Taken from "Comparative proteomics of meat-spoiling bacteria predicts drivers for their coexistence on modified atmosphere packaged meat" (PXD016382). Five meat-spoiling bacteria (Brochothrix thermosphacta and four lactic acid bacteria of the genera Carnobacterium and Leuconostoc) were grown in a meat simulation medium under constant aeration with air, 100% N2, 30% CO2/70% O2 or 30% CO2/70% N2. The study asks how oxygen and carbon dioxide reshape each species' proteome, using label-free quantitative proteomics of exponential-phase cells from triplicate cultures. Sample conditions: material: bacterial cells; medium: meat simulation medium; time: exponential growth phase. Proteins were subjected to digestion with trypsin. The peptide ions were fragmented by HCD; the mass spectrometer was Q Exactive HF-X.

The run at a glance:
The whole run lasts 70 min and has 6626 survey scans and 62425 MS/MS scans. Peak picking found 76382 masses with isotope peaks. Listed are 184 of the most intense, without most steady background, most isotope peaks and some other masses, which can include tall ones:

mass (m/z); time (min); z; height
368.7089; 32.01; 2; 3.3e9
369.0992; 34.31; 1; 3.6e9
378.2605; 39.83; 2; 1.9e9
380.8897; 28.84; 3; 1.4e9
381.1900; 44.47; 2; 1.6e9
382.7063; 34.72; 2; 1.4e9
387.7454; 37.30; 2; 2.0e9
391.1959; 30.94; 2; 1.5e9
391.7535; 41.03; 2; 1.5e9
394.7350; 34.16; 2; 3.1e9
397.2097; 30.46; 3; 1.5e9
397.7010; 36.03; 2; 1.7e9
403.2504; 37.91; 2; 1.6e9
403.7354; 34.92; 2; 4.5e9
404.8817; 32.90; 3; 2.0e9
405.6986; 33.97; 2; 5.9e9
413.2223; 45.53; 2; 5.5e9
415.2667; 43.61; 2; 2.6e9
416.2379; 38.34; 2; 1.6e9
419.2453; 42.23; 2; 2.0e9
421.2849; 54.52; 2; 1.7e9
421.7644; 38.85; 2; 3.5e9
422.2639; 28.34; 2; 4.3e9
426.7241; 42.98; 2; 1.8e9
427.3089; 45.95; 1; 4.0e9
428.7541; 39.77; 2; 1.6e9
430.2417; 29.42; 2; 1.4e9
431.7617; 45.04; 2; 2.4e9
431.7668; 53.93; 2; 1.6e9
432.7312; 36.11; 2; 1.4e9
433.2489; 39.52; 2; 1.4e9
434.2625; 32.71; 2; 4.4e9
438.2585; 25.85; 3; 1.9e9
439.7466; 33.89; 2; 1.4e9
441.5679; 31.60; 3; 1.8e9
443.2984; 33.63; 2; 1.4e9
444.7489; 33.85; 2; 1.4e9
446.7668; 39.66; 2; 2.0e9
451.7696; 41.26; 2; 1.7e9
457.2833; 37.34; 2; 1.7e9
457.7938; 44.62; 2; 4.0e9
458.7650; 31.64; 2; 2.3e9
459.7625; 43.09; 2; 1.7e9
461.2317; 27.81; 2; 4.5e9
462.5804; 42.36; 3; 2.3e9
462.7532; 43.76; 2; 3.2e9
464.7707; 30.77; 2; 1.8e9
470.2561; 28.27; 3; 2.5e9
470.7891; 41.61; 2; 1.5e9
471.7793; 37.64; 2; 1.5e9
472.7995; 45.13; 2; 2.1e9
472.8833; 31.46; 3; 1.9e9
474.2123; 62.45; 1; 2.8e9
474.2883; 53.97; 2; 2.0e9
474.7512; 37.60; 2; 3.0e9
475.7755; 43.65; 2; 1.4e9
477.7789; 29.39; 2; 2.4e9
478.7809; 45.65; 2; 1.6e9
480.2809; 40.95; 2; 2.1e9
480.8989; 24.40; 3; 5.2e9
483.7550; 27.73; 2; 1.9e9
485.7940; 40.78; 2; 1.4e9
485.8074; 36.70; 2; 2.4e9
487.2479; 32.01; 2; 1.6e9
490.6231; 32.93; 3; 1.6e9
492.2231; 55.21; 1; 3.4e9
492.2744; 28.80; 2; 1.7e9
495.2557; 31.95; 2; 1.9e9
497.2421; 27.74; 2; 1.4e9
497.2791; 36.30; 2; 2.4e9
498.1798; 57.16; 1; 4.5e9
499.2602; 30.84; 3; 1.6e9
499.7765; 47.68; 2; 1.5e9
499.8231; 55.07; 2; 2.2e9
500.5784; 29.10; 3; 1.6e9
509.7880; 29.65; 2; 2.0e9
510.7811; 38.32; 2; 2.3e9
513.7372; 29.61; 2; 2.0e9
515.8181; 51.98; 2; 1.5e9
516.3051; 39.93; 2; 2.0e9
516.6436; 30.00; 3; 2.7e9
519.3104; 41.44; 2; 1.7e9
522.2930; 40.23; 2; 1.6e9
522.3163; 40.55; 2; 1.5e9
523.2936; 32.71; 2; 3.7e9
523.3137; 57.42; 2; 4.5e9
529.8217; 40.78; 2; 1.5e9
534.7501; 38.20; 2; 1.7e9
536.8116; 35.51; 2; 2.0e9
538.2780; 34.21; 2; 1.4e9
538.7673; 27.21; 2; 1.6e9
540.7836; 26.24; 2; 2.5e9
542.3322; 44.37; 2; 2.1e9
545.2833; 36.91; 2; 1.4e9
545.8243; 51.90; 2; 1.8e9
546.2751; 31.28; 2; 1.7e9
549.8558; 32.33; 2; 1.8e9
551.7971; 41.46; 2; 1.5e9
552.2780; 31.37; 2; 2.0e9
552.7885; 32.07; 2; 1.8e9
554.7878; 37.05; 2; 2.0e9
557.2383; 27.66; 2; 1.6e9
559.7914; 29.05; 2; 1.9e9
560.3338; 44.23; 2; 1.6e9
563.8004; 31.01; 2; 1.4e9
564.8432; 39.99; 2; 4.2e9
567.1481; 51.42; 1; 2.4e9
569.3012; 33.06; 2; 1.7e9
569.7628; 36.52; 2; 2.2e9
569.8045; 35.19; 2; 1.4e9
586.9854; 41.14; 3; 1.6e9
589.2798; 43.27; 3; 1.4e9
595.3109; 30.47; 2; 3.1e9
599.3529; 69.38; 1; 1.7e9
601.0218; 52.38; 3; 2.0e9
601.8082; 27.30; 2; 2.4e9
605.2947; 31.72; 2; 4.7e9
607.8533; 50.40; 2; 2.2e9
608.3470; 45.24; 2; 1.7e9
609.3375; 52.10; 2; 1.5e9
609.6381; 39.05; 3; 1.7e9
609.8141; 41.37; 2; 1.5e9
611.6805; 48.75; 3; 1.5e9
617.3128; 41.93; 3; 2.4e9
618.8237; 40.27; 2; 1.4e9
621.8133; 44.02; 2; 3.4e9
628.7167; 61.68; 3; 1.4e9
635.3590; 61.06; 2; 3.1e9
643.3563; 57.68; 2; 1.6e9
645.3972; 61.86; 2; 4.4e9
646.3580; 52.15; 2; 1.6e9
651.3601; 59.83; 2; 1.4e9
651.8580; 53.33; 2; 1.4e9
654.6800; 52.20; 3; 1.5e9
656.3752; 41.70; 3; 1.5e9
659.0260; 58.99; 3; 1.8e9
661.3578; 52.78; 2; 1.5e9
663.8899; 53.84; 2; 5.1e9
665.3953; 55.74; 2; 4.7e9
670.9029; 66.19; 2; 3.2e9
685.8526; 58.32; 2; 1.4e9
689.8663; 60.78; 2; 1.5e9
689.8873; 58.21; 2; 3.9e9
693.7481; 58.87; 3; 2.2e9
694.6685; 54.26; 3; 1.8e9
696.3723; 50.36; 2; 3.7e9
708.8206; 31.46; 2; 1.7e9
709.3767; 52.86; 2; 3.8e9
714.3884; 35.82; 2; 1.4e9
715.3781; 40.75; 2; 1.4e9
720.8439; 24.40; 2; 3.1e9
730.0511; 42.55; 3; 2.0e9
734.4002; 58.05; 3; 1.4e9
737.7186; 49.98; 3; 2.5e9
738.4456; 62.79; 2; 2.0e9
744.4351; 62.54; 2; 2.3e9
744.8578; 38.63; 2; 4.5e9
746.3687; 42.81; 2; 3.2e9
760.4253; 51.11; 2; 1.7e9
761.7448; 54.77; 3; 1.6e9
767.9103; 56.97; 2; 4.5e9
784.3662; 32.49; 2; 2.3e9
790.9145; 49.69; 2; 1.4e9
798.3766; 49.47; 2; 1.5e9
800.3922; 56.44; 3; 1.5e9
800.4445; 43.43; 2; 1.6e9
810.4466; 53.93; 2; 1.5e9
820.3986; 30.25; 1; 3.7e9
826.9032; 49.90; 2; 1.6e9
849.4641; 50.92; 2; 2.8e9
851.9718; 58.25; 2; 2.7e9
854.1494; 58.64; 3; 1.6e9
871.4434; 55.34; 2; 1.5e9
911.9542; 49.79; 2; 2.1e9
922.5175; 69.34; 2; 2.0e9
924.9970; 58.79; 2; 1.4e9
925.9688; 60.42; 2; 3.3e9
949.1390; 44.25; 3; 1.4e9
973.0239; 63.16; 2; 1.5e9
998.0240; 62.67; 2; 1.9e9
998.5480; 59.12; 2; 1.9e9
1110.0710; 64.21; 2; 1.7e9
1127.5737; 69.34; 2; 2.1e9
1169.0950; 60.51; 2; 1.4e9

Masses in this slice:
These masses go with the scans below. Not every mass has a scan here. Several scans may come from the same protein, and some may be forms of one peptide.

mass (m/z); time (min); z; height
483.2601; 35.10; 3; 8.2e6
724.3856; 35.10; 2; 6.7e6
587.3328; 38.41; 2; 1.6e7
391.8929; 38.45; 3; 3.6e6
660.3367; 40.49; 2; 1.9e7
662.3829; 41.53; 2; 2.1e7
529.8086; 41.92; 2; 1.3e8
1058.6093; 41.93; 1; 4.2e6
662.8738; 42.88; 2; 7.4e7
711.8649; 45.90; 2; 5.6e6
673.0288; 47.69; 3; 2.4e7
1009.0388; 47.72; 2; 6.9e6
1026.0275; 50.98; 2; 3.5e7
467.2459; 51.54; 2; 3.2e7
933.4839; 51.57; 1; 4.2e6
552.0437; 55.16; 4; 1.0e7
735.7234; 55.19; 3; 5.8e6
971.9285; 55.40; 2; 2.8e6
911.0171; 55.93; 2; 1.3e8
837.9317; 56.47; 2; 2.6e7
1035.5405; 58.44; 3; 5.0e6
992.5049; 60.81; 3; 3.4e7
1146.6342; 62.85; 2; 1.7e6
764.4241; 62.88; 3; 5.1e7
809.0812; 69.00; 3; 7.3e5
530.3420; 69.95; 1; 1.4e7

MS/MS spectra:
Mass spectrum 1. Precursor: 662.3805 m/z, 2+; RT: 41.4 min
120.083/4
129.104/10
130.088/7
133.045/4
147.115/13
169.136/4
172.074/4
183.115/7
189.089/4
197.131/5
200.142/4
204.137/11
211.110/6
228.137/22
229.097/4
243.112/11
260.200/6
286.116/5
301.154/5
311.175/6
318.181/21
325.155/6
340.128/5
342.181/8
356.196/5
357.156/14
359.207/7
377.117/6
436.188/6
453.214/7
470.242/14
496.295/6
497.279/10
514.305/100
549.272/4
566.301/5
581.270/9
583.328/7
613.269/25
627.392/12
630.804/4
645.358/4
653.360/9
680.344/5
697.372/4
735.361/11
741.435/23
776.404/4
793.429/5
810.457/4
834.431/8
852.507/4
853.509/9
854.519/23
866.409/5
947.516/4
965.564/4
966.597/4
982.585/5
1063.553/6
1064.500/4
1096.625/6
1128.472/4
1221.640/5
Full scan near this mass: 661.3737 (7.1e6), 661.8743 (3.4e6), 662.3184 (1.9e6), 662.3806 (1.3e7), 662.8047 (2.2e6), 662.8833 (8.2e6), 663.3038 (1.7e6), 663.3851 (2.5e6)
Assignment: LNNQLNIPVNGK (0.99)
Protein: Ribonucleoside-diphosphate reductase (nrdE, A0AAW9JVT6)
Annotated peaks: 147.115 -> y1, 204.137 -> y2, 318.181 -> y3, 514.305 -> y5, 627.392 -> y6, 741.435 -> y7, 854.519 -> y8, 982.585 -> y9, 1096.625 -> y10, 228.137 -> b2, 342.181 -> b3, 470.242 -> b4, 583.328 -> b5, 697.372 -> b6, 810.457 -> b7, 129.104 -> y1-18, 130.088 -> y1-17, 301.154 -> y3-17, 497.279 -> y5-17, 211.110 -> b2-17, 325.155 -> b3-17, 453.214 -> b4-17, 566.301 -> b5-17, 680.344 -> b6-17, 793.429 -> b7-17, 200.142 -> a2, 169.136 -> internal PV-28, 172.074 -> internal NG, 197.131 -> internal PV, 229.097 -> internal NN, 243.112 -> internal NQ, 311.175 -> internal PVN, 356.196 -> internal NQL, 357.156 -> internal NNQ

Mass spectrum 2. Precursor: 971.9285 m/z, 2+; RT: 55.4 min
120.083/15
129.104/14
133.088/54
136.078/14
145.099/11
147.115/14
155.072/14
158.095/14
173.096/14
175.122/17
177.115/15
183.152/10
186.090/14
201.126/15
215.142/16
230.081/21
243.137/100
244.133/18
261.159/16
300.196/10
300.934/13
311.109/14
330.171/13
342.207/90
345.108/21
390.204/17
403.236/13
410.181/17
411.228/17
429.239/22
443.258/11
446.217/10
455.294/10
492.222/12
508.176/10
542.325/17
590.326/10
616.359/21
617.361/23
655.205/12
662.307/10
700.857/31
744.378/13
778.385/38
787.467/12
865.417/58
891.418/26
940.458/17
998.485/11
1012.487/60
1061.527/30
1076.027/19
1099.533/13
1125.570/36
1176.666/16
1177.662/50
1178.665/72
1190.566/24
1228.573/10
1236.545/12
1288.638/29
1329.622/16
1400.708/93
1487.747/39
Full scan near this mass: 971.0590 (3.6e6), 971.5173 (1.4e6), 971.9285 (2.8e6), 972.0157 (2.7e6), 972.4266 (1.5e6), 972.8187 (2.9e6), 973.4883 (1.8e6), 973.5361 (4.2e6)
Assignment: NDDYM(ox)YLFSPYDVER (0.99)
Protein: Ribonucleoside-diphosphate reductase (nrdE, A0AAW9JVT6)
Annotated peaks: 175.122 -> y1, 403.236 -> y3, 778.385 -> y6, 865.417 -> y7, 1012.487 -> y8, 1125.570 -> y9, 1288.638 -> y10, 230.081 -> b2, 345.108 -> b3, 508.176 -> b4, 655.205 -> b5, 158.095 -> y1-17, 120.083 -> imm(F), 136.078 -> imm(Y)

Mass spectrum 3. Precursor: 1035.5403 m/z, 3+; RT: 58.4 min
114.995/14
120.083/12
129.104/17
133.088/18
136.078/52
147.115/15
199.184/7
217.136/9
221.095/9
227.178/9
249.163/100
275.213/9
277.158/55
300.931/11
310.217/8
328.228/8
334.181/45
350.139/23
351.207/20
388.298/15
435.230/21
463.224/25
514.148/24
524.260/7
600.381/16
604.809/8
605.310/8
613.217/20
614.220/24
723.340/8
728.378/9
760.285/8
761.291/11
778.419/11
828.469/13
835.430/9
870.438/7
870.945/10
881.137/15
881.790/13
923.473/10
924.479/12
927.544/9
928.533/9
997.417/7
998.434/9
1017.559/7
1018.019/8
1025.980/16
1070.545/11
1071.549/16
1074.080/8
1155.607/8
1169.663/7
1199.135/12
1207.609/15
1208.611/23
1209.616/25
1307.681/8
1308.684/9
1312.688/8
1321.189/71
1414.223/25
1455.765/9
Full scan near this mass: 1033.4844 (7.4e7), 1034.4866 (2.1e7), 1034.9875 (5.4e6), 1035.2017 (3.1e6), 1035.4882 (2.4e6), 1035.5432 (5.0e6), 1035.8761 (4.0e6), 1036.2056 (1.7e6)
Assignment: IYGEPFSYIDITEKYDELVNNPDIKK at M+1 (0.99)
Protein: Ribonucleoside-diphosphate reductase (nrdE, A0AAW9JVT6)
Annotated peaks: 147.115 -> y1, 275.213 -> y2, 388.298 -> y3, 600.381 -> y5, 828.469 -> y7, 927.544 -> y8, 1169.663 -> y10, 1074.080 -> y18^2+, 1155.607 -> y19^2+, 1199.135 -> y20^2+, 1321.189 -> y22^2+, 1414.223 -> y24^2+, 277.158 -> b2, 334.181 -> b3, 463.224 -> b4, 129.104 -> y1-18, 1312.688 -> y22-17^2+, 249.163 -> a2, 435.230 -> a4, 221.095 -> internal YG, 350.139 -> internal YGE, 723.340 -> internal PFSYID, 120.083 -> imm(F), 136.078 -> imm(Y)

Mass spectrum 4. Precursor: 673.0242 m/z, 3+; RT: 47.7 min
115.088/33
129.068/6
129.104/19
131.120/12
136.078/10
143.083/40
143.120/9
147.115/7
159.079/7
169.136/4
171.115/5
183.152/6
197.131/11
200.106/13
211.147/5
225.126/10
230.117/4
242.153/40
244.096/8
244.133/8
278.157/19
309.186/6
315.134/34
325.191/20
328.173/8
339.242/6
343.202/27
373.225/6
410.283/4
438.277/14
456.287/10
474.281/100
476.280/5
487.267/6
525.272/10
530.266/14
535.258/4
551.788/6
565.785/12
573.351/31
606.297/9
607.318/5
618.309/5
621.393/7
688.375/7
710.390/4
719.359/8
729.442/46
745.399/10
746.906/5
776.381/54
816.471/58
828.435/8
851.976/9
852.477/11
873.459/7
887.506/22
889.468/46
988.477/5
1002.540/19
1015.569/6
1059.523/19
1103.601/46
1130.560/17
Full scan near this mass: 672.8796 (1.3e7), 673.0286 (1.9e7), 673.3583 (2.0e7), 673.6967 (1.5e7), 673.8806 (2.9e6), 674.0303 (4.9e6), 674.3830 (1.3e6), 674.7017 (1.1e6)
Assignment: AAGDPIKGYEGAASGVVPVMK (0.90)
Protein: Ribonucleoside-diphosphate reductase (nrdE, A0AAW9JVT6)
Annotated peaks: 147.115 -> y1, 278.157 -> y2, 474.281 -> y4, 573.351 -> y5, 729.442 -> y7, 816.471 -> y8, 887.506 -> y9, 1015.569 -> y11, 746.906 -> y15^2+, 851.976 -> y17^2+, 143.083 -> b2, 200.106 -> b3, 315.134 -> b4, 525.272 -> b6, 710.390 -> b8, 873.459 -> b9, 1059.523 -> b11, 530.266 -> b11^2+, 1130.560 -> b12, 565.785 -> b12^2+, 129.104 -> y1-18, 115.088 -> a2, 129.068 -> internal AG, 159.079 -> internal AS, 169.136 -> internal VP-28, 183.152 -> internal PI-28, 197.131 -> internal VP, 211.147 -> internal PI, 230.117 -> internal AAS, 244.096 -> internal AGD, 244.133 -> internal SGV, 328.173 -> internal PVM, 339.242 -> internal PIK, 688.375 -> internal PIKGYE, 136.078 -> imm(Y), 852.477 -> y17^2+ 13C
Probably co-isolated: IQTIIGTMNPTR [z=2] - 242.153 -> b2, 343.202 -> b3, 373.225 -> y3, 456.287 -> b4, 487.267 -> y4, 618.309 -> y5, 719.359 -> y6, 776.381 -> y7, 889.468 -> y8, 1103.601 -> y10

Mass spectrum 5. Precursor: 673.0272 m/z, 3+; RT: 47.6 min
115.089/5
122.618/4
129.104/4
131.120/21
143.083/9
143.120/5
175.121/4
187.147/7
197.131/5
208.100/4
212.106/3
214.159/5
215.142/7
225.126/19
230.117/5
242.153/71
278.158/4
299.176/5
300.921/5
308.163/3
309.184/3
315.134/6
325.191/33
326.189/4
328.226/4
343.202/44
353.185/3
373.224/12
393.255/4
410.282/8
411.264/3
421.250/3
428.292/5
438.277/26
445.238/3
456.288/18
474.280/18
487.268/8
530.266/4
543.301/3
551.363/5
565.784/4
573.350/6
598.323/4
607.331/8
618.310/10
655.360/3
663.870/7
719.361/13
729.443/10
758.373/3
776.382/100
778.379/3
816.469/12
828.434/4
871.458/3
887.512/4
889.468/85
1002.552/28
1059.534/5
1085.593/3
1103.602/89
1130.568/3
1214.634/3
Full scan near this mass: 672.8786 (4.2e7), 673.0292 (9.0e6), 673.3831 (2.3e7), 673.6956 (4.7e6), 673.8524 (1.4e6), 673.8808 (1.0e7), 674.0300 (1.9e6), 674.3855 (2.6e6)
Same precursor as scan 4 and at about the same time. The peaks in common include scan 4's b12, b12^2+, y2, y4, y5, y7, y8 and y9.
Assignment: AAGDPIKGYEGAASGVVPVMK (0.90)
Protein: Ribonucleoside-diphosphate reductase (nrdE, A0AAW9JVT6)
Annotated peaks: 278.158 -> y2, 474.280 -> y4, 573.350 -> y5, 729.443 -> y7, 816.469 -> y8, 887.512 -> y9, 143.083 -> b2, 315.134 -> b4, 1059.534 -> b11, 530.266 -> b11^2+, 1130.568 -> b12, 565.784 -> b12^2+, 129.104 -> y1-18, 115.089 -> a2
Probably co-isolated: IQTIIGTMNPTR [z=2] - 175.121 -> y1, 242.153 -> b2, 343.202 -> b3, 373.224 -> y3, 456.288 -> b4, 487.268 -> y4, 618.310 -> y5, 719.361 -> y6, 776.382 -> y7, 889.468 -> y8, 1002.552 -> y9, 1103.602 -> y10

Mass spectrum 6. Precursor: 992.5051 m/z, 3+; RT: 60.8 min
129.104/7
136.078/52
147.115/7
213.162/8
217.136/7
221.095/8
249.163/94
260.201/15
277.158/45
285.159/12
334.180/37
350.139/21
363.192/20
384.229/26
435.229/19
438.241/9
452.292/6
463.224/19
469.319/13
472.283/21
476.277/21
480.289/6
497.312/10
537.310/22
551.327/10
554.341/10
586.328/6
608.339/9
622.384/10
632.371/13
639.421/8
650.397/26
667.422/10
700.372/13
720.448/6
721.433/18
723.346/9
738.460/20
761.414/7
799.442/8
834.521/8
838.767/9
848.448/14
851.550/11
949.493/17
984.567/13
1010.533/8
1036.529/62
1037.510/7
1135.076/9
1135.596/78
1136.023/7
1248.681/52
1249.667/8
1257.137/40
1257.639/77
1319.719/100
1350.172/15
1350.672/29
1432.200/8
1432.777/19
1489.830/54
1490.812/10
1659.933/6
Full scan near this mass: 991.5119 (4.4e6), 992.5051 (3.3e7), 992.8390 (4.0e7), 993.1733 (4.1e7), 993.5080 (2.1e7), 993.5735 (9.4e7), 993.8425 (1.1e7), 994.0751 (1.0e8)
Assignment: IYGEPFSYIDITEKYDELVNNPDIK (0.90)
Protein: Ribonucleoside-diphosphate reductase (nrdE, A0AAW9JVT6)
Annotated peaks: 147.115 -> y1, 260.201 -> y2, 472.283 -> y4, 586.328 -> y5, 700.372 -> y6, 799.442 -> y7, 1135.076 -> y19^2+, 1257.137 -> y21^2+, 1350.172 -> y23^2+, 277.158 -> b2, 334.180 -> b3, 463.224 -> b4, 129.104 -> y1-18, 249.163 -> a2, 435.229 -> a4, 350.139 -> internal YGE, 723.346 -> internal PFSYID, 136.078 -> imm(Y), 1257.639 -> y21^2+ 13C, 1350.672 -> y23^2+ 13C

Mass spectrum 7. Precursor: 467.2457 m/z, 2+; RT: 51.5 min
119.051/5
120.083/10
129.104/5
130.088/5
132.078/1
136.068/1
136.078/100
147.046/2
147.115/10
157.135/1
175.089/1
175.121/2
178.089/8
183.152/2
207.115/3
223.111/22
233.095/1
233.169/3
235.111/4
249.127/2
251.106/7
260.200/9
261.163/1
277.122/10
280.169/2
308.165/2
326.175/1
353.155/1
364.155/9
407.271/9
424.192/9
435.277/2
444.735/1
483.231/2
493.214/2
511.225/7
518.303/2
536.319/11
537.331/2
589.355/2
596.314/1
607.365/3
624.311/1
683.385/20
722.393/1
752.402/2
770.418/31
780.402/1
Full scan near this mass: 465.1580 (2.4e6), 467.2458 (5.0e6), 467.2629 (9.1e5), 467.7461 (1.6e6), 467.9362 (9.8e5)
Assignment: YSFEFIK (0.99)
Protein: Ribonucleoside-diphosphate reductase (nrdE, A0AAW9JVT6)
Annotated peaks: 147.115 -> y1, 260.200 -> y2, 407.271 -> y3, 536.319 -> y4, 683.385 -> y5, 770.418 -> y6, 251.106 -> b2, 129.104 -> y1-18, 130.088 -> y1-17, 518.303 -> y4-18, 752.402 -> y6-18, 233.095 -> b2-18, 223.111 -> a2, 207.115 -> internal SF-28, 233.169 -> internal FI-28, 235.111 -> internal SF, 249.127 -> internal FE-28, 261.163 -> internal FI, 277.122 -> internal FE, 364.155 -> internal SFE, 424.192 -> internal FEF, 511.225 -> internal SFEF, 120.083 -> imm(F), 136.078 -> imm(Y)

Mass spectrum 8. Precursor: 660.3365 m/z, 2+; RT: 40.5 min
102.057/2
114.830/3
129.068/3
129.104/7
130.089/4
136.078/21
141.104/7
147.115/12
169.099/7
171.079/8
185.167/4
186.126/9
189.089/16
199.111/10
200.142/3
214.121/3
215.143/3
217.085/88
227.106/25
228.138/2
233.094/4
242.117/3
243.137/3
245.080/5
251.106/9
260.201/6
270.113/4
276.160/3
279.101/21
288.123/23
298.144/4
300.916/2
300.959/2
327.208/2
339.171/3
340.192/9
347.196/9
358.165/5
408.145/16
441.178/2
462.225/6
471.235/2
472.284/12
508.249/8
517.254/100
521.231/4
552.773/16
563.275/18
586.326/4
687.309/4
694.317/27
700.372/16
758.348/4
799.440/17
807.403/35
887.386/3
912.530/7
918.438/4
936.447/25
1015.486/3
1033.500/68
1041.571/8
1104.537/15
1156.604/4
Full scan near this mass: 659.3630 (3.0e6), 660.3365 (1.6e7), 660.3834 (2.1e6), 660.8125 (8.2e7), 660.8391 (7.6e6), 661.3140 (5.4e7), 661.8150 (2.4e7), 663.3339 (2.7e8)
Relative to scan 6, this peptide measures about 1655.84 Da lighter. Shared peaks include that scan's y1, y2, y4, y5, y6 and y7.
Assignment: YDELVNNPDIK (0.99)
Protein: Ribonucleoside-diphosphate reductase (nrdE, A0AAW9JVT6)
Annotated peaks: 147.115 -> y1, 260.201 -> y2, 472.284 -> y4, 586.326 -> y5, 700.372 -> y6, 799.440 -> y7, 912.530 -> y8, 1041.571 -> y9, 1156.604 -> y10, 279.101 -> b2, 408.145 -> b3, 521.231 -> b4, 129.104 -> y1-18, 130.089 -> y1-17, 251.106 -> a2, 327.208 -> internal LVN, 358.165 -> internal DEL, 441.178 -> internal NNPD, 102.057 -> imm(E), 136.078 -> imm(Y)
Probably co-isolated: TDAPELMTDAEK [z=2] - 217.085 -> b2, 276.160 -> y2, 288.123 -> b3, 347.196 -> y3, 462.225 -> y4, 563.275 -> y5, 694.317 -> y6, 758.348 -> b7, 807.403 -> y7, 936.447 -> y8, 1033.500 -> y9, 1104.537 -> y10

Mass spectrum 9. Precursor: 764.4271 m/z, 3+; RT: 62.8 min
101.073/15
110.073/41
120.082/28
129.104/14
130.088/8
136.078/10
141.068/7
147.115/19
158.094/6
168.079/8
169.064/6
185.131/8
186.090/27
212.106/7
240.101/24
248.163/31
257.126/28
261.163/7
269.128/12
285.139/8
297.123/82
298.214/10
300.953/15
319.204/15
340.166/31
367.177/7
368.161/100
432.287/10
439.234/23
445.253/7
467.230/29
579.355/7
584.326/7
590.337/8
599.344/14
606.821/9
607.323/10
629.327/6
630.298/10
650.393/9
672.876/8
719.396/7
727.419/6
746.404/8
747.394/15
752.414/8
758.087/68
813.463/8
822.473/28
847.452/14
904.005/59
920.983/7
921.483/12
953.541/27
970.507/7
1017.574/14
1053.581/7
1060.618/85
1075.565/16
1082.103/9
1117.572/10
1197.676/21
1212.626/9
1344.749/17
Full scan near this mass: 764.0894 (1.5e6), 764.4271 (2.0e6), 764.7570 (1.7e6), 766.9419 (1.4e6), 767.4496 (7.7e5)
Assignment: QGAGAVYLSVFHPDVVAFLATK at M+1 (0.99)
Protein: Ribonucleoside-diphosphate reductase (nrdE, A0AAW9JVT6)
Annotated peaks: 147.115 -> y1, 248.163 -> y2, 319.204 -> y3, 432.287 -> y4, 579.355 -> y5, 650.393 -> y6, 1060.618 -> y10, 1197.676 -> y11, 599.344 -> y11^2+, 1344.749 -> y12, 672.876 -> y12^2+, 822.473 -> y15^2+, 904.005 -> y16^2+, 953.541 -> y17^2+, 1017.574 -> y19^2+, 186.090 -> b2, 257.126 -> b3, 129.104 -> y1-18, 130.088 -> y1-17, 590.337 -> y11-18^2+, 813.463 -> y15-18^2+, 168.079 -> b2-18, 169.064 -> b2-17, 240.101 -> b3-17, 297.123 -> b4-17, 367.177 -> b5-18, 368.161 -> b5-17, 467.230 -> b6-17, 630.298 -> b7-17, 1075.565 -> b11-18, 1212.626 -> b12-18, 606.821 -> b12-18^2+, 847.452 -> b17-18^2+, 920.983 -> b18-18^2+, 921.483 -> b18-17^2+, 101.073 -> a1, 158.094 -> a2, 758.087 -> precursor-18^3+, 185.131 -> internal LA, 261.163 -> internal FL, 285.139 -> internal FH, 110.073 -> imm(H), 120.082 -> imm(F), 136.078 -> imm(Y), 607.323 -> b12-18^2+ 13C

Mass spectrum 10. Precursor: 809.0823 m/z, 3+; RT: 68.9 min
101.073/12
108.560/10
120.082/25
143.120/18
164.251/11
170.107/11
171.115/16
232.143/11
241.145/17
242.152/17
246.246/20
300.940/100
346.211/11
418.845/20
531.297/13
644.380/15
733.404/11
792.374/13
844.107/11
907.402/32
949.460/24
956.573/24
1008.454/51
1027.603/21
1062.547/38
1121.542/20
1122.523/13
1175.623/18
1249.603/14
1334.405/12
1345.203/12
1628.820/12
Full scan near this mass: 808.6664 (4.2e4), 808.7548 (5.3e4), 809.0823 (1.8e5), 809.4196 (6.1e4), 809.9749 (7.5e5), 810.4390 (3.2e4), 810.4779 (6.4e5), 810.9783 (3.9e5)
Assignment: RGELVSC(cam)FLLQLTDDMNSIGR at M+1 (0.90)
Protein: Ribonucleoside-diphosphate reductase (nrdE, A0AAW9JVT6)
Annotated peaks: 232.143 -> y2, 792.374 -> y7, 907.402 -> y8, 1008.454 -> y9, 1121.542 -> y10, 1249.603 -> y11, 949.460 -> b8, 1062.547 -> b9, 1175.623 -> b10, 101.073 -> imm(Q), 120.082 -> imm(F)

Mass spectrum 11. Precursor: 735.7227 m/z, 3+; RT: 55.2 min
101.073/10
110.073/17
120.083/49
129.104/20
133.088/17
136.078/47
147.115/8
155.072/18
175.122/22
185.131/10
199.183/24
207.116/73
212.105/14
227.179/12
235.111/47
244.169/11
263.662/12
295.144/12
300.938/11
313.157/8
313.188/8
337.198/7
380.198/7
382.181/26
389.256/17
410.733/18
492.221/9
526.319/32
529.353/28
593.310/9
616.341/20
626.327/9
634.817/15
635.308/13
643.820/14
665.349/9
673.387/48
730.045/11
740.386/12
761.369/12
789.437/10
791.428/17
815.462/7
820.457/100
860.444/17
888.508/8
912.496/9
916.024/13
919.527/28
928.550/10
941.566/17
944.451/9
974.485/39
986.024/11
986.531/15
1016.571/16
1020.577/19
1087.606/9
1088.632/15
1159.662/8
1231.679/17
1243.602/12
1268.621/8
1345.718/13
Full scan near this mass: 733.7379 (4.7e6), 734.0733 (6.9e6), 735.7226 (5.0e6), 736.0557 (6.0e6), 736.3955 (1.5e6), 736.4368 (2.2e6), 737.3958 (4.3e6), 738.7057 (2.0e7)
Assignment: AYFLEHVNPNTVFFHTLR (0.99)
Protein: Ribonucleoside-diphosphate reductase (nrdE, A0AAW9JVT6)
Annotated peaks: 175.122 -> y1, 389.256 -> y3, 526.319 -> y4, 263.662 -> y4^2+, 673.387 -> y5, 337.198 -> y5^2+, 820.457 -> y6, 410.733 -> y6^2+, 919.527 -> y7, 1020.577 -> y8, 1231.679 -> y10, 616.341 -> y10^2+, 1345.718 -> y11, 791.428 -> y13^2+, 912.496 -> y15^2+, 986.024 -> y16^2+, 235.111 -> b2, 382.181 -> b3, 761.369 -> b6, 860.444 -> b7, 974.485 -> b8, 643.820 -> b11^2+, 1268.621 -> b11-18, 634.817 -> b11-18^2+, 635.308 -> b11-17^2+, 207.116 -> a2, 730.045 -> precursor-17^3+, 212.105 -> internal NP, 295.144 -> internal PNT-18, 313.157 -> internal PNT, 380.198 -> internal LEH, 110.073 -> imm(H), 120.083 -> imm(F), 136.078 -> imm(Y), 986.531 -> y16^2+ 13C

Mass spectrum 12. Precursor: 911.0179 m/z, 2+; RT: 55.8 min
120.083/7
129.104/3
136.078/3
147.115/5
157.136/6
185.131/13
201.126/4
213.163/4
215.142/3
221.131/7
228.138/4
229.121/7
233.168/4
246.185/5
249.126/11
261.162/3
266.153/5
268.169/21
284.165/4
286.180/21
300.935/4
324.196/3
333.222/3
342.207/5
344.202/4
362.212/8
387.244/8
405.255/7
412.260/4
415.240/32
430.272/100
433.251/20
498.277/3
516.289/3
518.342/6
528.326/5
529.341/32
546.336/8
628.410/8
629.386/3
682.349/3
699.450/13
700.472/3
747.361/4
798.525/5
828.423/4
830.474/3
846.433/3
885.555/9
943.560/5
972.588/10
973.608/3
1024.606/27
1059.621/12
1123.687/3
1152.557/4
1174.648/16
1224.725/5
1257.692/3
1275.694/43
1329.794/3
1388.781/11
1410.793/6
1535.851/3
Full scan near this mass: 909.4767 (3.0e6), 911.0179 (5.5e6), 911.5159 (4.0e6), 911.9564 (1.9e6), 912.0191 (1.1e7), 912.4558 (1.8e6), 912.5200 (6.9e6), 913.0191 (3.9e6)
Assignment: ALTFITDSSSVAVVPSVK (0.99)
Protein: Ribonucleoside-diphosphate reductase (nrdE, A0AAW9JVT6)
Annotated peaks: 147.115 -> y1, 246.185 -> y2, 333.222 -> y3, 430.272 -> y4, 529.341 -> y5, 628.410 -> y6, 699.450 -> y7, 798.525 -> y8, 885.555 -> y9, 972.588 -> y10, 1059.621 -> y11, 1174.648 -> y12, 1275.694 -> y13, 1388.781 -> y14, 1535.851 -> y15, 185.131 -> b2, 286.180 -> b3, 433.251 -> b4, 546.336 -> b5, 129.104 -> y1-18, 412.260 -> y4-18, 1257.692 -> y13-18, 268.169 -> b3-18, 415.240 -> b4-18, 528.326 -> b5-18, 157.136 -> a2, 405.255 -> a4, 518.342 -> a5, 215.142 -> internal LT, 221.131 -> internal TF-28, 233.168 -> internal FI-28, 249.126 -> internal TF, 261.162 -> internal FI, 266.153 -> internal VPS-18, 284.165 -> internal VPS, 344.202 -> internal LTF-18, 362.212 -> internal LTF, 120.083 -> imm(F)

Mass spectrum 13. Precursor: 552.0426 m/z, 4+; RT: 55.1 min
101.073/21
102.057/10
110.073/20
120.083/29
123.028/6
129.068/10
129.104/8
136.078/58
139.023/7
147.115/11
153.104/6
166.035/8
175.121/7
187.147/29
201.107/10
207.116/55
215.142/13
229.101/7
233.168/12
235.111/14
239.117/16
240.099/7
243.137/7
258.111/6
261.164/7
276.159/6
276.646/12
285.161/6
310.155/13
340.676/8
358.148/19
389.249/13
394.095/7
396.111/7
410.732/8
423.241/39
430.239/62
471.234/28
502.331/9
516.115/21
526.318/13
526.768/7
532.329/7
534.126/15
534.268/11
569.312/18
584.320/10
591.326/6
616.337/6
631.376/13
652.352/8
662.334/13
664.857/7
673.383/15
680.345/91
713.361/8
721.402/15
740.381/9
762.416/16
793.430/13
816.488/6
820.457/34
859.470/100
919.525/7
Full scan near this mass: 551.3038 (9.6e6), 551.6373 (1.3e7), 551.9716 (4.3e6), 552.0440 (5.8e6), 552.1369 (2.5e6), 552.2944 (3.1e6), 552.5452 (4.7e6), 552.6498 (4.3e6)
Same neutral mass as scan 11, at another charge and at about the same time. Shared peaks include scan 11's y1, y3, y4, y5, y6, y6^2+, y7 and y10^2+.
Assignment: AYFLEHVNPNTVFFHTLR (0.90)
Protein: Ribonucleoside-diphosphate reductase (nrdE, A0AAW9JVT6)
Annotated peaks: 175.121 -> y1, 389.249 -> y3, 526.318 -> y4, 673.383 -> y5, 820.457 -> y6, 410.732 -> y6^2+, 919.525 -> y7, 616.337 -> y10^2+, 235.111 -> b2, 664.857 -> y11-17^2+, 207.116 -> a2, 102.057 -> imm(E), 110.073 -> imm(H), 120.083 -> imm(F), 136.078 -> imm(Y)

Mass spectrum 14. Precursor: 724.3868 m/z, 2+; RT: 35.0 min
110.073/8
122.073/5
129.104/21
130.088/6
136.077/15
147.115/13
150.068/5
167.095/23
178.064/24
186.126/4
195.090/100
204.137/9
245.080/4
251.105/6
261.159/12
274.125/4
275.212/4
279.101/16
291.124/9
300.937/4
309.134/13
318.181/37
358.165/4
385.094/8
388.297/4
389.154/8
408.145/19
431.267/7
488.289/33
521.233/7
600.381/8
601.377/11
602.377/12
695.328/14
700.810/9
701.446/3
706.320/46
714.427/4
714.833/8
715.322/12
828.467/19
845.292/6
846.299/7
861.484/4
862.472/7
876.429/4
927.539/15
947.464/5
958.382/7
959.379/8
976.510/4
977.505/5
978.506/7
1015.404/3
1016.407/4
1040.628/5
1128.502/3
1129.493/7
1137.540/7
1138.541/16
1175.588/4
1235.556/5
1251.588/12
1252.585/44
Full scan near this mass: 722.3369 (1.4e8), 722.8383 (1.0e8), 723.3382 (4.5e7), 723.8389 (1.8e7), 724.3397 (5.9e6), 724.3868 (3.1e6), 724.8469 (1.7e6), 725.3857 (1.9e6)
Compared with scan 8, the neutral mass is about 128.10 Da heavier. Shared peaks include that scan's b2, b3, b4 and y1. Shifted by that mass: that scan's y2 to 388.297 (y3 here), y4 to 600.381 (y5 here), y5 to 714.427 (y6 here), y6 to 828.467 (y7 here), y7 to 927.539 (y8 here).
Assignment: YDELVNNPDIKK (0.99)
Protein: Ribonucleoside-diphosphate reductase (nrdE, A0AAW9JVT6)
Annotated peaks: 147.115 -> y1, 275.212 -> y2, 388.297 -> y3, 600.381 -> y5, 714.427 -> y6, 828.467 -> y7, 927.539 -> y8, 1040.628 -> y9, 279.101 -> b2, 408.145 -> b3, 521.233 -> b4, 129.104 -> y1-18, 130.088 -> y1-17, 251.105 -> a2, 136.077 -> imm(Y)

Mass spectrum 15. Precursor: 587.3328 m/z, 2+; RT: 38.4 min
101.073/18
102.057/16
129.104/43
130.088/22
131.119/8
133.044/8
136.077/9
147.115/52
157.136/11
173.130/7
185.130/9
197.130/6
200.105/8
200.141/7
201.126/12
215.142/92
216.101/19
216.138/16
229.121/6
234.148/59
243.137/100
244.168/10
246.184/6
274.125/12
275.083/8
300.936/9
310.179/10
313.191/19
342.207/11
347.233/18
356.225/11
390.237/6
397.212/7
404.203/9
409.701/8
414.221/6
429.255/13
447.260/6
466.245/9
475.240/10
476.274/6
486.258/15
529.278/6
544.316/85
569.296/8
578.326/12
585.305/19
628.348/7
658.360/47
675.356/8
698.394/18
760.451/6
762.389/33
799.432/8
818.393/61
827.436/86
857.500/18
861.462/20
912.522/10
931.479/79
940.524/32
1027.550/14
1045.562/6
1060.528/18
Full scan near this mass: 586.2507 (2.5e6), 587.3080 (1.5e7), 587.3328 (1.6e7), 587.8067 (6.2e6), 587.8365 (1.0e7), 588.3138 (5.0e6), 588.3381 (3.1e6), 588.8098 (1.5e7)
Assignment: ARDLEIEISK (0.99)
Protein: Ribonucleoside-diphosphate reductase (nrdE, A0AAW9JVT6)
Annotated peaks: 147.115 -> y1, 234.148 -> y2, 347.233 -> y3, 476.274 -> y4, 585.305 -> b5, 698.394 -> b6, 827.436 -> b7, 414.221 -> b7^2+, 940.524 -> b8, 1027.550 -> b9, 129.104 -> y1-18, 130.088 -> y1-17, 216.138 -> y2-18, 912.522 -> a8, 578.326 -> precursor-18^2+, 102.057 -> imm(E)
Probably co-isolated: LELC(cam)NPGGSVK [z=2] - 243.137 -> b2, 246.184 -> y2, 356.225 -> b3, 390.237 -> y4, 447.260 -> y5, 544.316 -> y6, 658.360 -> y7, 818.393 -> y8, 931.479 -> y9, 1060.528 -> y10

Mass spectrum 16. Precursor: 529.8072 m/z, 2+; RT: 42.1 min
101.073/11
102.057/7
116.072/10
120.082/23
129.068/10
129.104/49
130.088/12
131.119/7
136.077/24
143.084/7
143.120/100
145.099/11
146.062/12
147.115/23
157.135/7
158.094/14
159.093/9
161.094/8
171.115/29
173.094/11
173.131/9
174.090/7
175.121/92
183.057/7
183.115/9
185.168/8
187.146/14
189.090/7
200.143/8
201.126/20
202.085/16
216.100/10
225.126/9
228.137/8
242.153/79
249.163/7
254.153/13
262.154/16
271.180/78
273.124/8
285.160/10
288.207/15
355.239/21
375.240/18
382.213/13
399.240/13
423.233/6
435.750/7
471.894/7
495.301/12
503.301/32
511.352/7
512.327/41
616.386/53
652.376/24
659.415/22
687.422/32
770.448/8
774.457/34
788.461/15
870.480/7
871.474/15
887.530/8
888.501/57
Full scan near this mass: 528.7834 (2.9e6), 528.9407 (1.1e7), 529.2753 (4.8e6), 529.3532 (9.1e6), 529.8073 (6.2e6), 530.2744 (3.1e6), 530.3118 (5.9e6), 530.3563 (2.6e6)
Assignment: GINSALQLSR (0.99)
Protein: Ribonucleoside-diphosphate reductase (nrdE, A0AAW9JVT6)
Annotated peaks: 175.121 -> y1, 262.154 -> y2, 375.240 -> y3, 503.301 -> y4, 616.386 -> y5, 687.422 -> y6, 774.457 -> y7, 888.501 -> y8, 171.115 -> b2, 285.160 -> b3, 158.094 -> y1-17, 871.474 -> y8-17, 435.750 -> y8-18^2+, 143.120 -> a2, 173.131 -> internal LS-28, 174.090 -> internal NS-28, 183.115 -> internal LS-18, 200.143 -> internal IN-28, 201.126 -> internal LS, 202.085 -> internal NS, 228.137 -> internal IN, 242.153 -> internal LQ, 273.124 -> internal NSA, 355.239 -> internal LQL, 101.073 -> imm(Q)

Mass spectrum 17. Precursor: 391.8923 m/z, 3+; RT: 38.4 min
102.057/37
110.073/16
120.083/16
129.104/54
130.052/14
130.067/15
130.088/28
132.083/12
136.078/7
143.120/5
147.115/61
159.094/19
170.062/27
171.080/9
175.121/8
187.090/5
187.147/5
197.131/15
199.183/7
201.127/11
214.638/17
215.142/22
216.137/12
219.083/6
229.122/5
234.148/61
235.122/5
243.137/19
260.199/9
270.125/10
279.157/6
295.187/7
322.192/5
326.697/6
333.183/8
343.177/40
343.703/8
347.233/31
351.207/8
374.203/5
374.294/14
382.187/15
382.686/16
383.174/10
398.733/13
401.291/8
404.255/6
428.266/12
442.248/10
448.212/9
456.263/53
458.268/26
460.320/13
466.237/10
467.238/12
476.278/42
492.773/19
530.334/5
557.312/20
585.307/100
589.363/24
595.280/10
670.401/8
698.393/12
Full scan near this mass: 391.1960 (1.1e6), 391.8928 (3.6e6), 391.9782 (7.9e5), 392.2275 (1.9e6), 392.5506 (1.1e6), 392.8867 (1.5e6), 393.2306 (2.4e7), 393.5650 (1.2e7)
The same neutral mass as scan 15, at another charge and at about the same time. Shared peaks include that scan's b5, b6, y1, y2, y3 and y4.
Assignment: ARDLEIEISK (0.99)
Protein: Ribonucleoside-diphosphate reductase (nrdE, A0AAW9JVT6)
Annotated peaks: 147.115 -> y1, 234.148 -> y2, 347.233 -> y3, 476.278 -> y4, 589.363 -> y5, 295.187 -> y5^2+, 343.177 -> b3, 456.263 -> b4, 585.307 -> b5, 698.393 -> b6, 129.104 -> y1-18, 130.088 -> y1-17, 216.137 -> y2-18, 458.268 -> y4-18, 428.266 -> a4, 557.312 -> a5, 670.401 -> a6, 201.127 -> internal IS, 215.142 -> internal LE-28, 229.122 -> internal DL, 243.137 -> internal LE, 102.057 -> imm(E)

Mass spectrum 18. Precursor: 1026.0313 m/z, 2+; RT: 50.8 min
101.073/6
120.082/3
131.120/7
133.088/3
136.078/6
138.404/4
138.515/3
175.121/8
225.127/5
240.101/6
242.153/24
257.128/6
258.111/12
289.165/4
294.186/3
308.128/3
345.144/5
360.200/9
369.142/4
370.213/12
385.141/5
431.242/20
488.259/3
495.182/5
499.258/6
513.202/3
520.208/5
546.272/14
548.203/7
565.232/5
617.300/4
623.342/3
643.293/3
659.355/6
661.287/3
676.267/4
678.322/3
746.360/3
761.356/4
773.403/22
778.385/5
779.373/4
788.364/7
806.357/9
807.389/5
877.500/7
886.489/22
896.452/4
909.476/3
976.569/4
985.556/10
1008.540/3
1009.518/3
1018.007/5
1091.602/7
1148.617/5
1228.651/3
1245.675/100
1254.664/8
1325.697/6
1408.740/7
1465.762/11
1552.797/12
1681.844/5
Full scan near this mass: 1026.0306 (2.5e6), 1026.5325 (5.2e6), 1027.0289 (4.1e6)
Assignment: LQQESGYPYVINIDAANR (0.99)
Protein: Ribonucleoside-diphosphate reductase (nrdE, A0AAW9JVT6)
Annotated peaks: 175.121 -> y1, 289.165 -> y2, 360.200 -> y3, 431.242 -> y4, 546.272 -> y5, 659.355 -> y6, 773.403 -> y7, 886.489 -> y8, 985.556 -> y9, 1148.617 -> y10, 1245.675 -> y11, 623.342 -> y11^2+, 1408.740 -> y12, 1465.762 -> y13, 1552.797 -> y14, 1681.844 -> y15, 242.153 -> b2, 370.213 -> b3, 499.258 -> b4, 1228.651 -> y11-17, 896.452 -> y16-18^2+, 225.127 -> b2-17, 788.364 -> b7-18, 240.101 -> internal QE-18, 257.128 -> internal QQ, 258.111 -> internal QE, 308.128 -> internal SGY, 345.144 -> internal QES, 101.073 -> imm(Q), 136.078 -> imm(Y)
Probably co-isolated: FTDM(ox)SQAYDVAYQQIVR [z=2] - 877.500 -> y7, 976.569 -> y8, 1091.602 -> y9, 1254.664 -> y10, 1325.697 -> y11

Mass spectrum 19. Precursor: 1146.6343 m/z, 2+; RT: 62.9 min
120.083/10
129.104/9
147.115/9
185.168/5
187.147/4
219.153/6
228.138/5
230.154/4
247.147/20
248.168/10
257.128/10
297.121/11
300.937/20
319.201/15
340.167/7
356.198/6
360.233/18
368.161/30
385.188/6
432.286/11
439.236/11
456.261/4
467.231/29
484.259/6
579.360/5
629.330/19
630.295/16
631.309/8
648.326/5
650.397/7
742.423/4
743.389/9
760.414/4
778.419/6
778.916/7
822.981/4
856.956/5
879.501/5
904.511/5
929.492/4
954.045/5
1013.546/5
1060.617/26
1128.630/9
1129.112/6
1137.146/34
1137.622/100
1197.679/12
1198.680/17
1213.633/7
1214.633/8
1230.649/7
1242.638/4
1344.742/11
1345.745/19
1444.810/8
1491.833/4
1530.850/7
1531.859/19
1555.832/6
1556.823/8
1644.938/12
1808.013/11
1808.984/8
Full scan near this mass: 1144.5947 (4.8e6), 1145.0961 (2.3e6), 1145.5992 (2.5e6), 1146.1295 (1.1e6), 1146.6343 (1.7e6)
Assignment: QGAGAVYLSVFHPDVVAFLATK at M+2 (0.99)
Protein: Ribonucleoside-diphosphate reductase (nrdE, A0AAW9JVT6)
Annotated peaks: 147.115 -> y1, 248.168 -> y2, 319.201 -> y3, 432.286 -> y4, 579.360 -> y5, 650.397 -> y6, 1060.617 -> y10, 1197.679 -> y11, 1344.742 -> y12, 1530.850 -> y14, 257.128 -> b3, 385.188 -> b5, 484.259 -> b6, 760.414 -> b8, 1230.649 -> b12, 129.104 -> y1-18, 230.154 -> y2-18, 297.121 -> b4-17, 368.161 -> b5-17, 467.231 -> b6-17, 630.295 -> b7-17, 743.389 -> b8-17, 929.492 -> b10-17, 1013.546 -> b20-17^2+, 456.261 -> a6, 228.138 -> internal GAV, 120.083 -> imm(F), 1198.680 -> y11 13C, 1345.745 -> y12 13C, 1531.859 -> y14 13C

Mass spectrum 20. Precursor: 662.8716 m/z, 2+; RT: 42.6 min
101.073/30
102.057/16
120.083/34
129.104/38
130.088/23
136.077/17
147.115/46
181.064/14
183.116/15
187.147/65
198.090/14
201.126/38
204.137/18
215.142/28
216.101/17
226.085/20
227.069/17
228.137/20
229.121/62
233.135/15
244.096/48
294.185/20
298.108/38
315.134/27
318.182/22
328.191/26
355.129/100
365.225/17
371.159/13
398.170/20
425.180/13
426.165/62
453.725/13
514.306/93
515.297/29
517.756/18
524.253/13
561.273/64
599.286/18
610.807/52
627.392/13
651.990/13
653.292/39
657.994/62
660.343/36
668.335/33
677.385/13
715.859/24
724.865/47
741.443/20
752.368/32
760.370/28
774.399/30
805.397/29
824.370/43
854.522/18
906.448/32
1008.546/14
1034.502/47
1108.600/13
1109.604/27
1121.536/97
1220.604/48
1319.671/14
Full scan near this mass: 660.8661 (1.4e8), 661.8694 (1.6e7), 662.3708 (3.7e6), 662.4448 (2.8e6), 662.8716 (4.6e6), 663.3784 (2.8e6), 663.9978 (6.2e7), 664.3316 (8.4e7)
Compared with scan 1, the neutral mass is about 0.98 Da heavier. The peaks in common include that scan's y1, y2, y3, y5, y6, y7 and y8. Shifted by that mass: that scan's b2 to 229.121.
Assignment: LN(deam)NQLNIPVNGK (0.90) or LNN(deam)QLNIPVNGK (0.05)
Positional isomers that this scan does not fully resolve.
Protein: Ribonucleoside-diphosphate reductase (nrdE, A0AAW9JVT6)
Annotated peaks (best match): 147.115 -> y1, 204.137 -> y2, 318.182 -> y3, 514.306 -> y5, 627.392 -> y6, 741.443 -> y7, 854.522 -> y8, 229.121 -> b2, 129.104 -> y1-18, 130.088 -> y1-17, 201.126 -> a2, 101.073 -> imm(Q)

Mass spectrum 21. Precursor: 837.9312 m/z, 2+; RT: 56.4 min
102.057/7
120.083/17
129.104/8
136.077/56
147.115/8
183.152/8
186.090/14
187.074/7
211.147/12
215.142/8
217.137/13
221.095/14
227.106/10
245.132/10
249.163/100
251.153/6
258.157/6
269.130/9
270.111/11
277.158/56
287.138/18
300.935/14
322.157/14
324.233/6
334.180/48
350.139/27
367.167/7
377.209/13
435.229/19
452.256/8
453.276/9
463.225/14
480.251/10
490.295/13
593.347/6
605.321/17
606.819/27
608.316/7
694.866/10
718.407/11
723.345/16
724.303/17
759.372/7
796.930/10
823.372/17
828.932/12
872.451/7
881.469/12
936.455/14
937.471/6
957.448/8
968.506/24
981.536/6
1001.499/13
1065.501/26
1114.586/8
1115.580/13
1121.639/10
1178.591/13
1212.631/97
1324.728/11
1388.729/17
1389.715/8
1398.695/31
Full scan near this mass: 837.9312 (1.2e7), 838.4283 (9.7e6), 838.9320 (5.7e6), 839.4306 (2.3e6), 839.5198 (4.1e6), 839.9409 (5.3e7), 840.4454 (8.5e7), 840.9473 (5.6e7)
Relative to scan 6, the neutral mass is about 1300.65 Da lighter. The peaks in common include that scan's b2, b3, b4 and y1. Moved by the same mass, divided by the ion's charge: that scan's y21^2+ to 606.819 (y10^2+ here).
Assignment: IYGEPFSYIDITEK (0.99)
Protein: Ribonucleoside-diphosphate reductase (nrdE, A0AAW9JVT6)
Annotated peaks: 147.115 -> y1, 377.209 -> y3, 490.295 -> y4, 605.321 -> y5, 718.407 -> y6, 881.469 -> y7, 968.506 -> y8, 1115.580 -> y9, 1212.631 -> y10, 606.819 -> y10^2+, 1398.695 -> y12, 277.158 -> b2, 334.180 -> b3, 463.225 -> b4, 957.448 -> b8, 129.104 -> y1-18, 249.163 -> a2, 435.229 -> a4, 187.074 -> internal GE, 215.142 -> internal IT, 217.137 -> internal PF-28, 221.095 -> internal YG, 227.106 -> internal EP, 245.132 -> internal PF, 350.139 -> internal YGE, 608.316 -> internal PFSYI, 723.345 -> internal PFSYID, 102.057 -> imm(E), 120.083 -> imm(F), 136.077 -> imm(Y)

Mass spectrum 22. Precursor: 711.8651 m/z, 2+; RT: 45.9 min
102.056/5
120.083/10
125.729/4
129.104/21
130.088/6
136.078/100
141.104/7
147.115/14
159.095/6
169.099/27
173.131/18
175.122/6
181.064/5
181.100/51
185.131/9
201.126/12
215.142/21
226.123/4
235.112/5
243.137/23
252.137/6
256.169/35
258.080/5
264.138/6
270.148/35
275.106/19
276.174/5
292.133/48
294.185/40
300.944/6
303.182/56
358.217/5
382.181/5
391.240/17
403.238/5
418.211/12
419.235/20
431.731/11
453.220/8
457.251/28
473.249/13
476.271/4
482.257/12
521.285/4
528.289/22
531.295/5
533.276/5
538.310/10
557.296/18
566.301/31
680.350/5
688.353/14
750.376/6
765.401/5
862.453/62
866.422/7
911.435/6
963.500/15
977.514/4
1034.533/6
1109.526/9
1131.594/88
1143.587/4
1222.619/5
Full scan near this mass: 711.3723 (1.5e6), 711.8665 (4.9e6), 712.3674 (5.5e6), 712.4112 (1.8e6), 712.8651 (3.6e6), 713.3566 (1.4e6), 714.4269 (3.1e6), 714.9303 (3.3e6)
Assignment: YQPATPSFLN(deam)AGR (0.99)
Protein: Ribonucleoside-diphosphate reductase (nrdE, A0AAW9JVT6)
Annotated peaks: 175.122 -> y1, 303.182 -> y3, 418.211 -> y4, 531.295 -> y5, 765.401 -> y7, 862.453 -> y8, 431.731 -> y8^2+, 963.500 -> y9, 482.257 -> y9^2+, 1034.533 -> y10, 1131.594 -> y11, 566.301 -> y11^2+, 292.133 -> b2, 473.249 -> y9-18^2+, 557.296 -> y11-18^2+, 275.106 -> b2-17, 264.138 -> a2, 141.104 -> internal PA-28, 169.099 -> internal PA, 226.123 -> internal QP, 235.112 -> internal SF, 252.137 -> internal PAT-18, 270.148 -> internal PAT, 120.083 -> imm(F), 136.078 -> imm(Y)

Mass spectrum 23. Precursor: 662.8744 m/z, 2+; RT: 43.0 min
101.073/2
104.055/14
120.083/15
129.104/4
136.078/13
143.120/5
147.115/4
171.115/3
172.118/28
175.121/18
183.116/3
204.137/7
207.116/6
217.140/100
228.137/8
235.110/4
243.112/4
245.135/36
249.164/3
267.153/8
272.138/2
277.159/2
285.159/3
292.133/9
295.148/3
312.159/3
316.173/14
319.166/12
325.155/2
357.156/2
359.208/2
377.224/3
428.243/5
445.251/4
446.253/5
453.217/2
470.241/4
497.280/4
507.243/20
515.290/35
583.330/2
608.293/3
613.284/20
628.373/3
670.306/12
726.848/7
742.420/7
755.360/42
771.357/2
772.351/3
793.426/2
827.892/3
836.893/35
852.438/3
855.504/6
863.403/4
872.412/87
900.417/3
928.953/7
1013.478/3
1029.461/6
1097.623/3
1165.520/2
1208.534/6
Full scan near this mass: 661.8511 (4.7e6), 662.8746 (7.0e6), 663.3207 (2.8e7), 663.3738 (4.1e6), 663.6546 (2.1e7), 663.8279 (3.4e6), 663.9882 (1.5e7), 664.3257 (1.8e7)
Assignment: LNNQLNIPVDGK (0.99)
Protein: Ribonucleoside-diphosphate reductase (nrdE, A0AAW9JVT6) (or a close relative)
Annotated peaks: 147.115 -> y1, 204.137 -> y2, 319.166 -> y3, 515.290 -> y5, 628.373 -> y6, 742.420 -> y7, 855.504 -> y8, 228.137 -> b2, 470.241 -> b4, 583.330 -> b5, 129.104 -> y1-18, 497.280 -> y5-18, 325.155 -> b3-17, 453.217 -> b4-17, 793.426 -> b7-17, 101.073 -> imm(Q)

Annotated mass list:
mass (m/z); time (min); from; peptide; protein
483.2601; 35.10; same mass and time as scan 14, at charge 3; YDELVNNPDIKK; nrdE
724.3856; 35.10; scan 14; YDELVNNPDIKK; nrdE
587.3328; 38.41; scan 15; ARDLEIEISK; nrdE
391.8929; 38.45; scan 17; ARDLEIEISK; nrdE
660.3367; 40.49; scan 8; YDELVNNPDIK; nrdE
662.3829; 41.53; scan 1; LNNQLNIPVNGK; nrdE
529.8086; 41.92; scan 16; GINSALQLSR; nrdE
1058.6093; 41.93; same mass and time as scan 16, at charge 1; GINSALQLSR; nrdE
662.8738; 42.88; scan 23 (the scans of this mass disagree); LNNQLNIPVDGK; nrdE (or a close relative)
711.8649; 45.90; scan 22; YQPATPSFLN(deam)AGR; nrdE
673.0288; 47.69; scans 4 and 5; AAGDPIKGYEGAASGVVPVMK; nrdE
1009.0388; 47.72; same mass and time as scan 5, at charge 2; AAGDPIKGYEGAASGVVPVMK; nrdE
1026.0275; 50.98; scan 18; LQQESGYPYVINIDAANR; nrdE
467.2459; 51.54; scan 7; YSFEFIK; nrdE
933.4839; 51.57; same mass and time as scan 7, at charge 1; YSFEFIK; nrdE
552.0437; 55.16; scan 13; AYFLEHVNPNTVFFHTLR; nrdE
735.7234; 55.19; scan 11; AYFLEHVNPNTVFFHTLR; nrdE
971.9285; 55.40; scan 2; NDDYM(ox)YLFSPYDVER; nrdE
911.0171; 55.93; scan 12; ALTFITDSSSVAVVPSVK; nrdE
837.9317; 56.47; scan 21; IYGEPFSYIDITEK; nrdE
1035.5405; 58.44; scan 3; IYGEPFSYIDITEKYDELVNNPDIKK at M+1; nrdE
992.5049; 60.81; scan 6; IYGEPFSYIDITEKYDELVNNPDIK; nrdE
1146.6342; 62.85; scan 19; QGAGAVYLSVFHPDVVAFLATK at M+2; nrdE
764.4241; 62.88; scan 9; QGAGAVYLSVFHPDVVAFLATK at M+1; nrdE
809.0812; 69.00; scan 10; RGELVSC(cam)FLLQLTDDMNSIGR at M+1; nrdE
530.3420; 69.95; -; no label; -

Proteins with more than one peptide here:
- Scans 1, 2, 3, 4, 5, 6, 7, 8, 9, 10, 11, 12, 13, 14, 15, 16, 17, 18, 19, 20, 21, 22 and 23: 18 peptides of Ribonucleoside-diphosphate reductase (nrdE, A0AAW9JVT6). These scans cover residues 18-29, 41-58, 78-84, 155-167, 170-200, 214-234, 250-271, 300-340, 345-372 and 439-456 of its 724 residues. 1 of the peptides could also come from a close relative.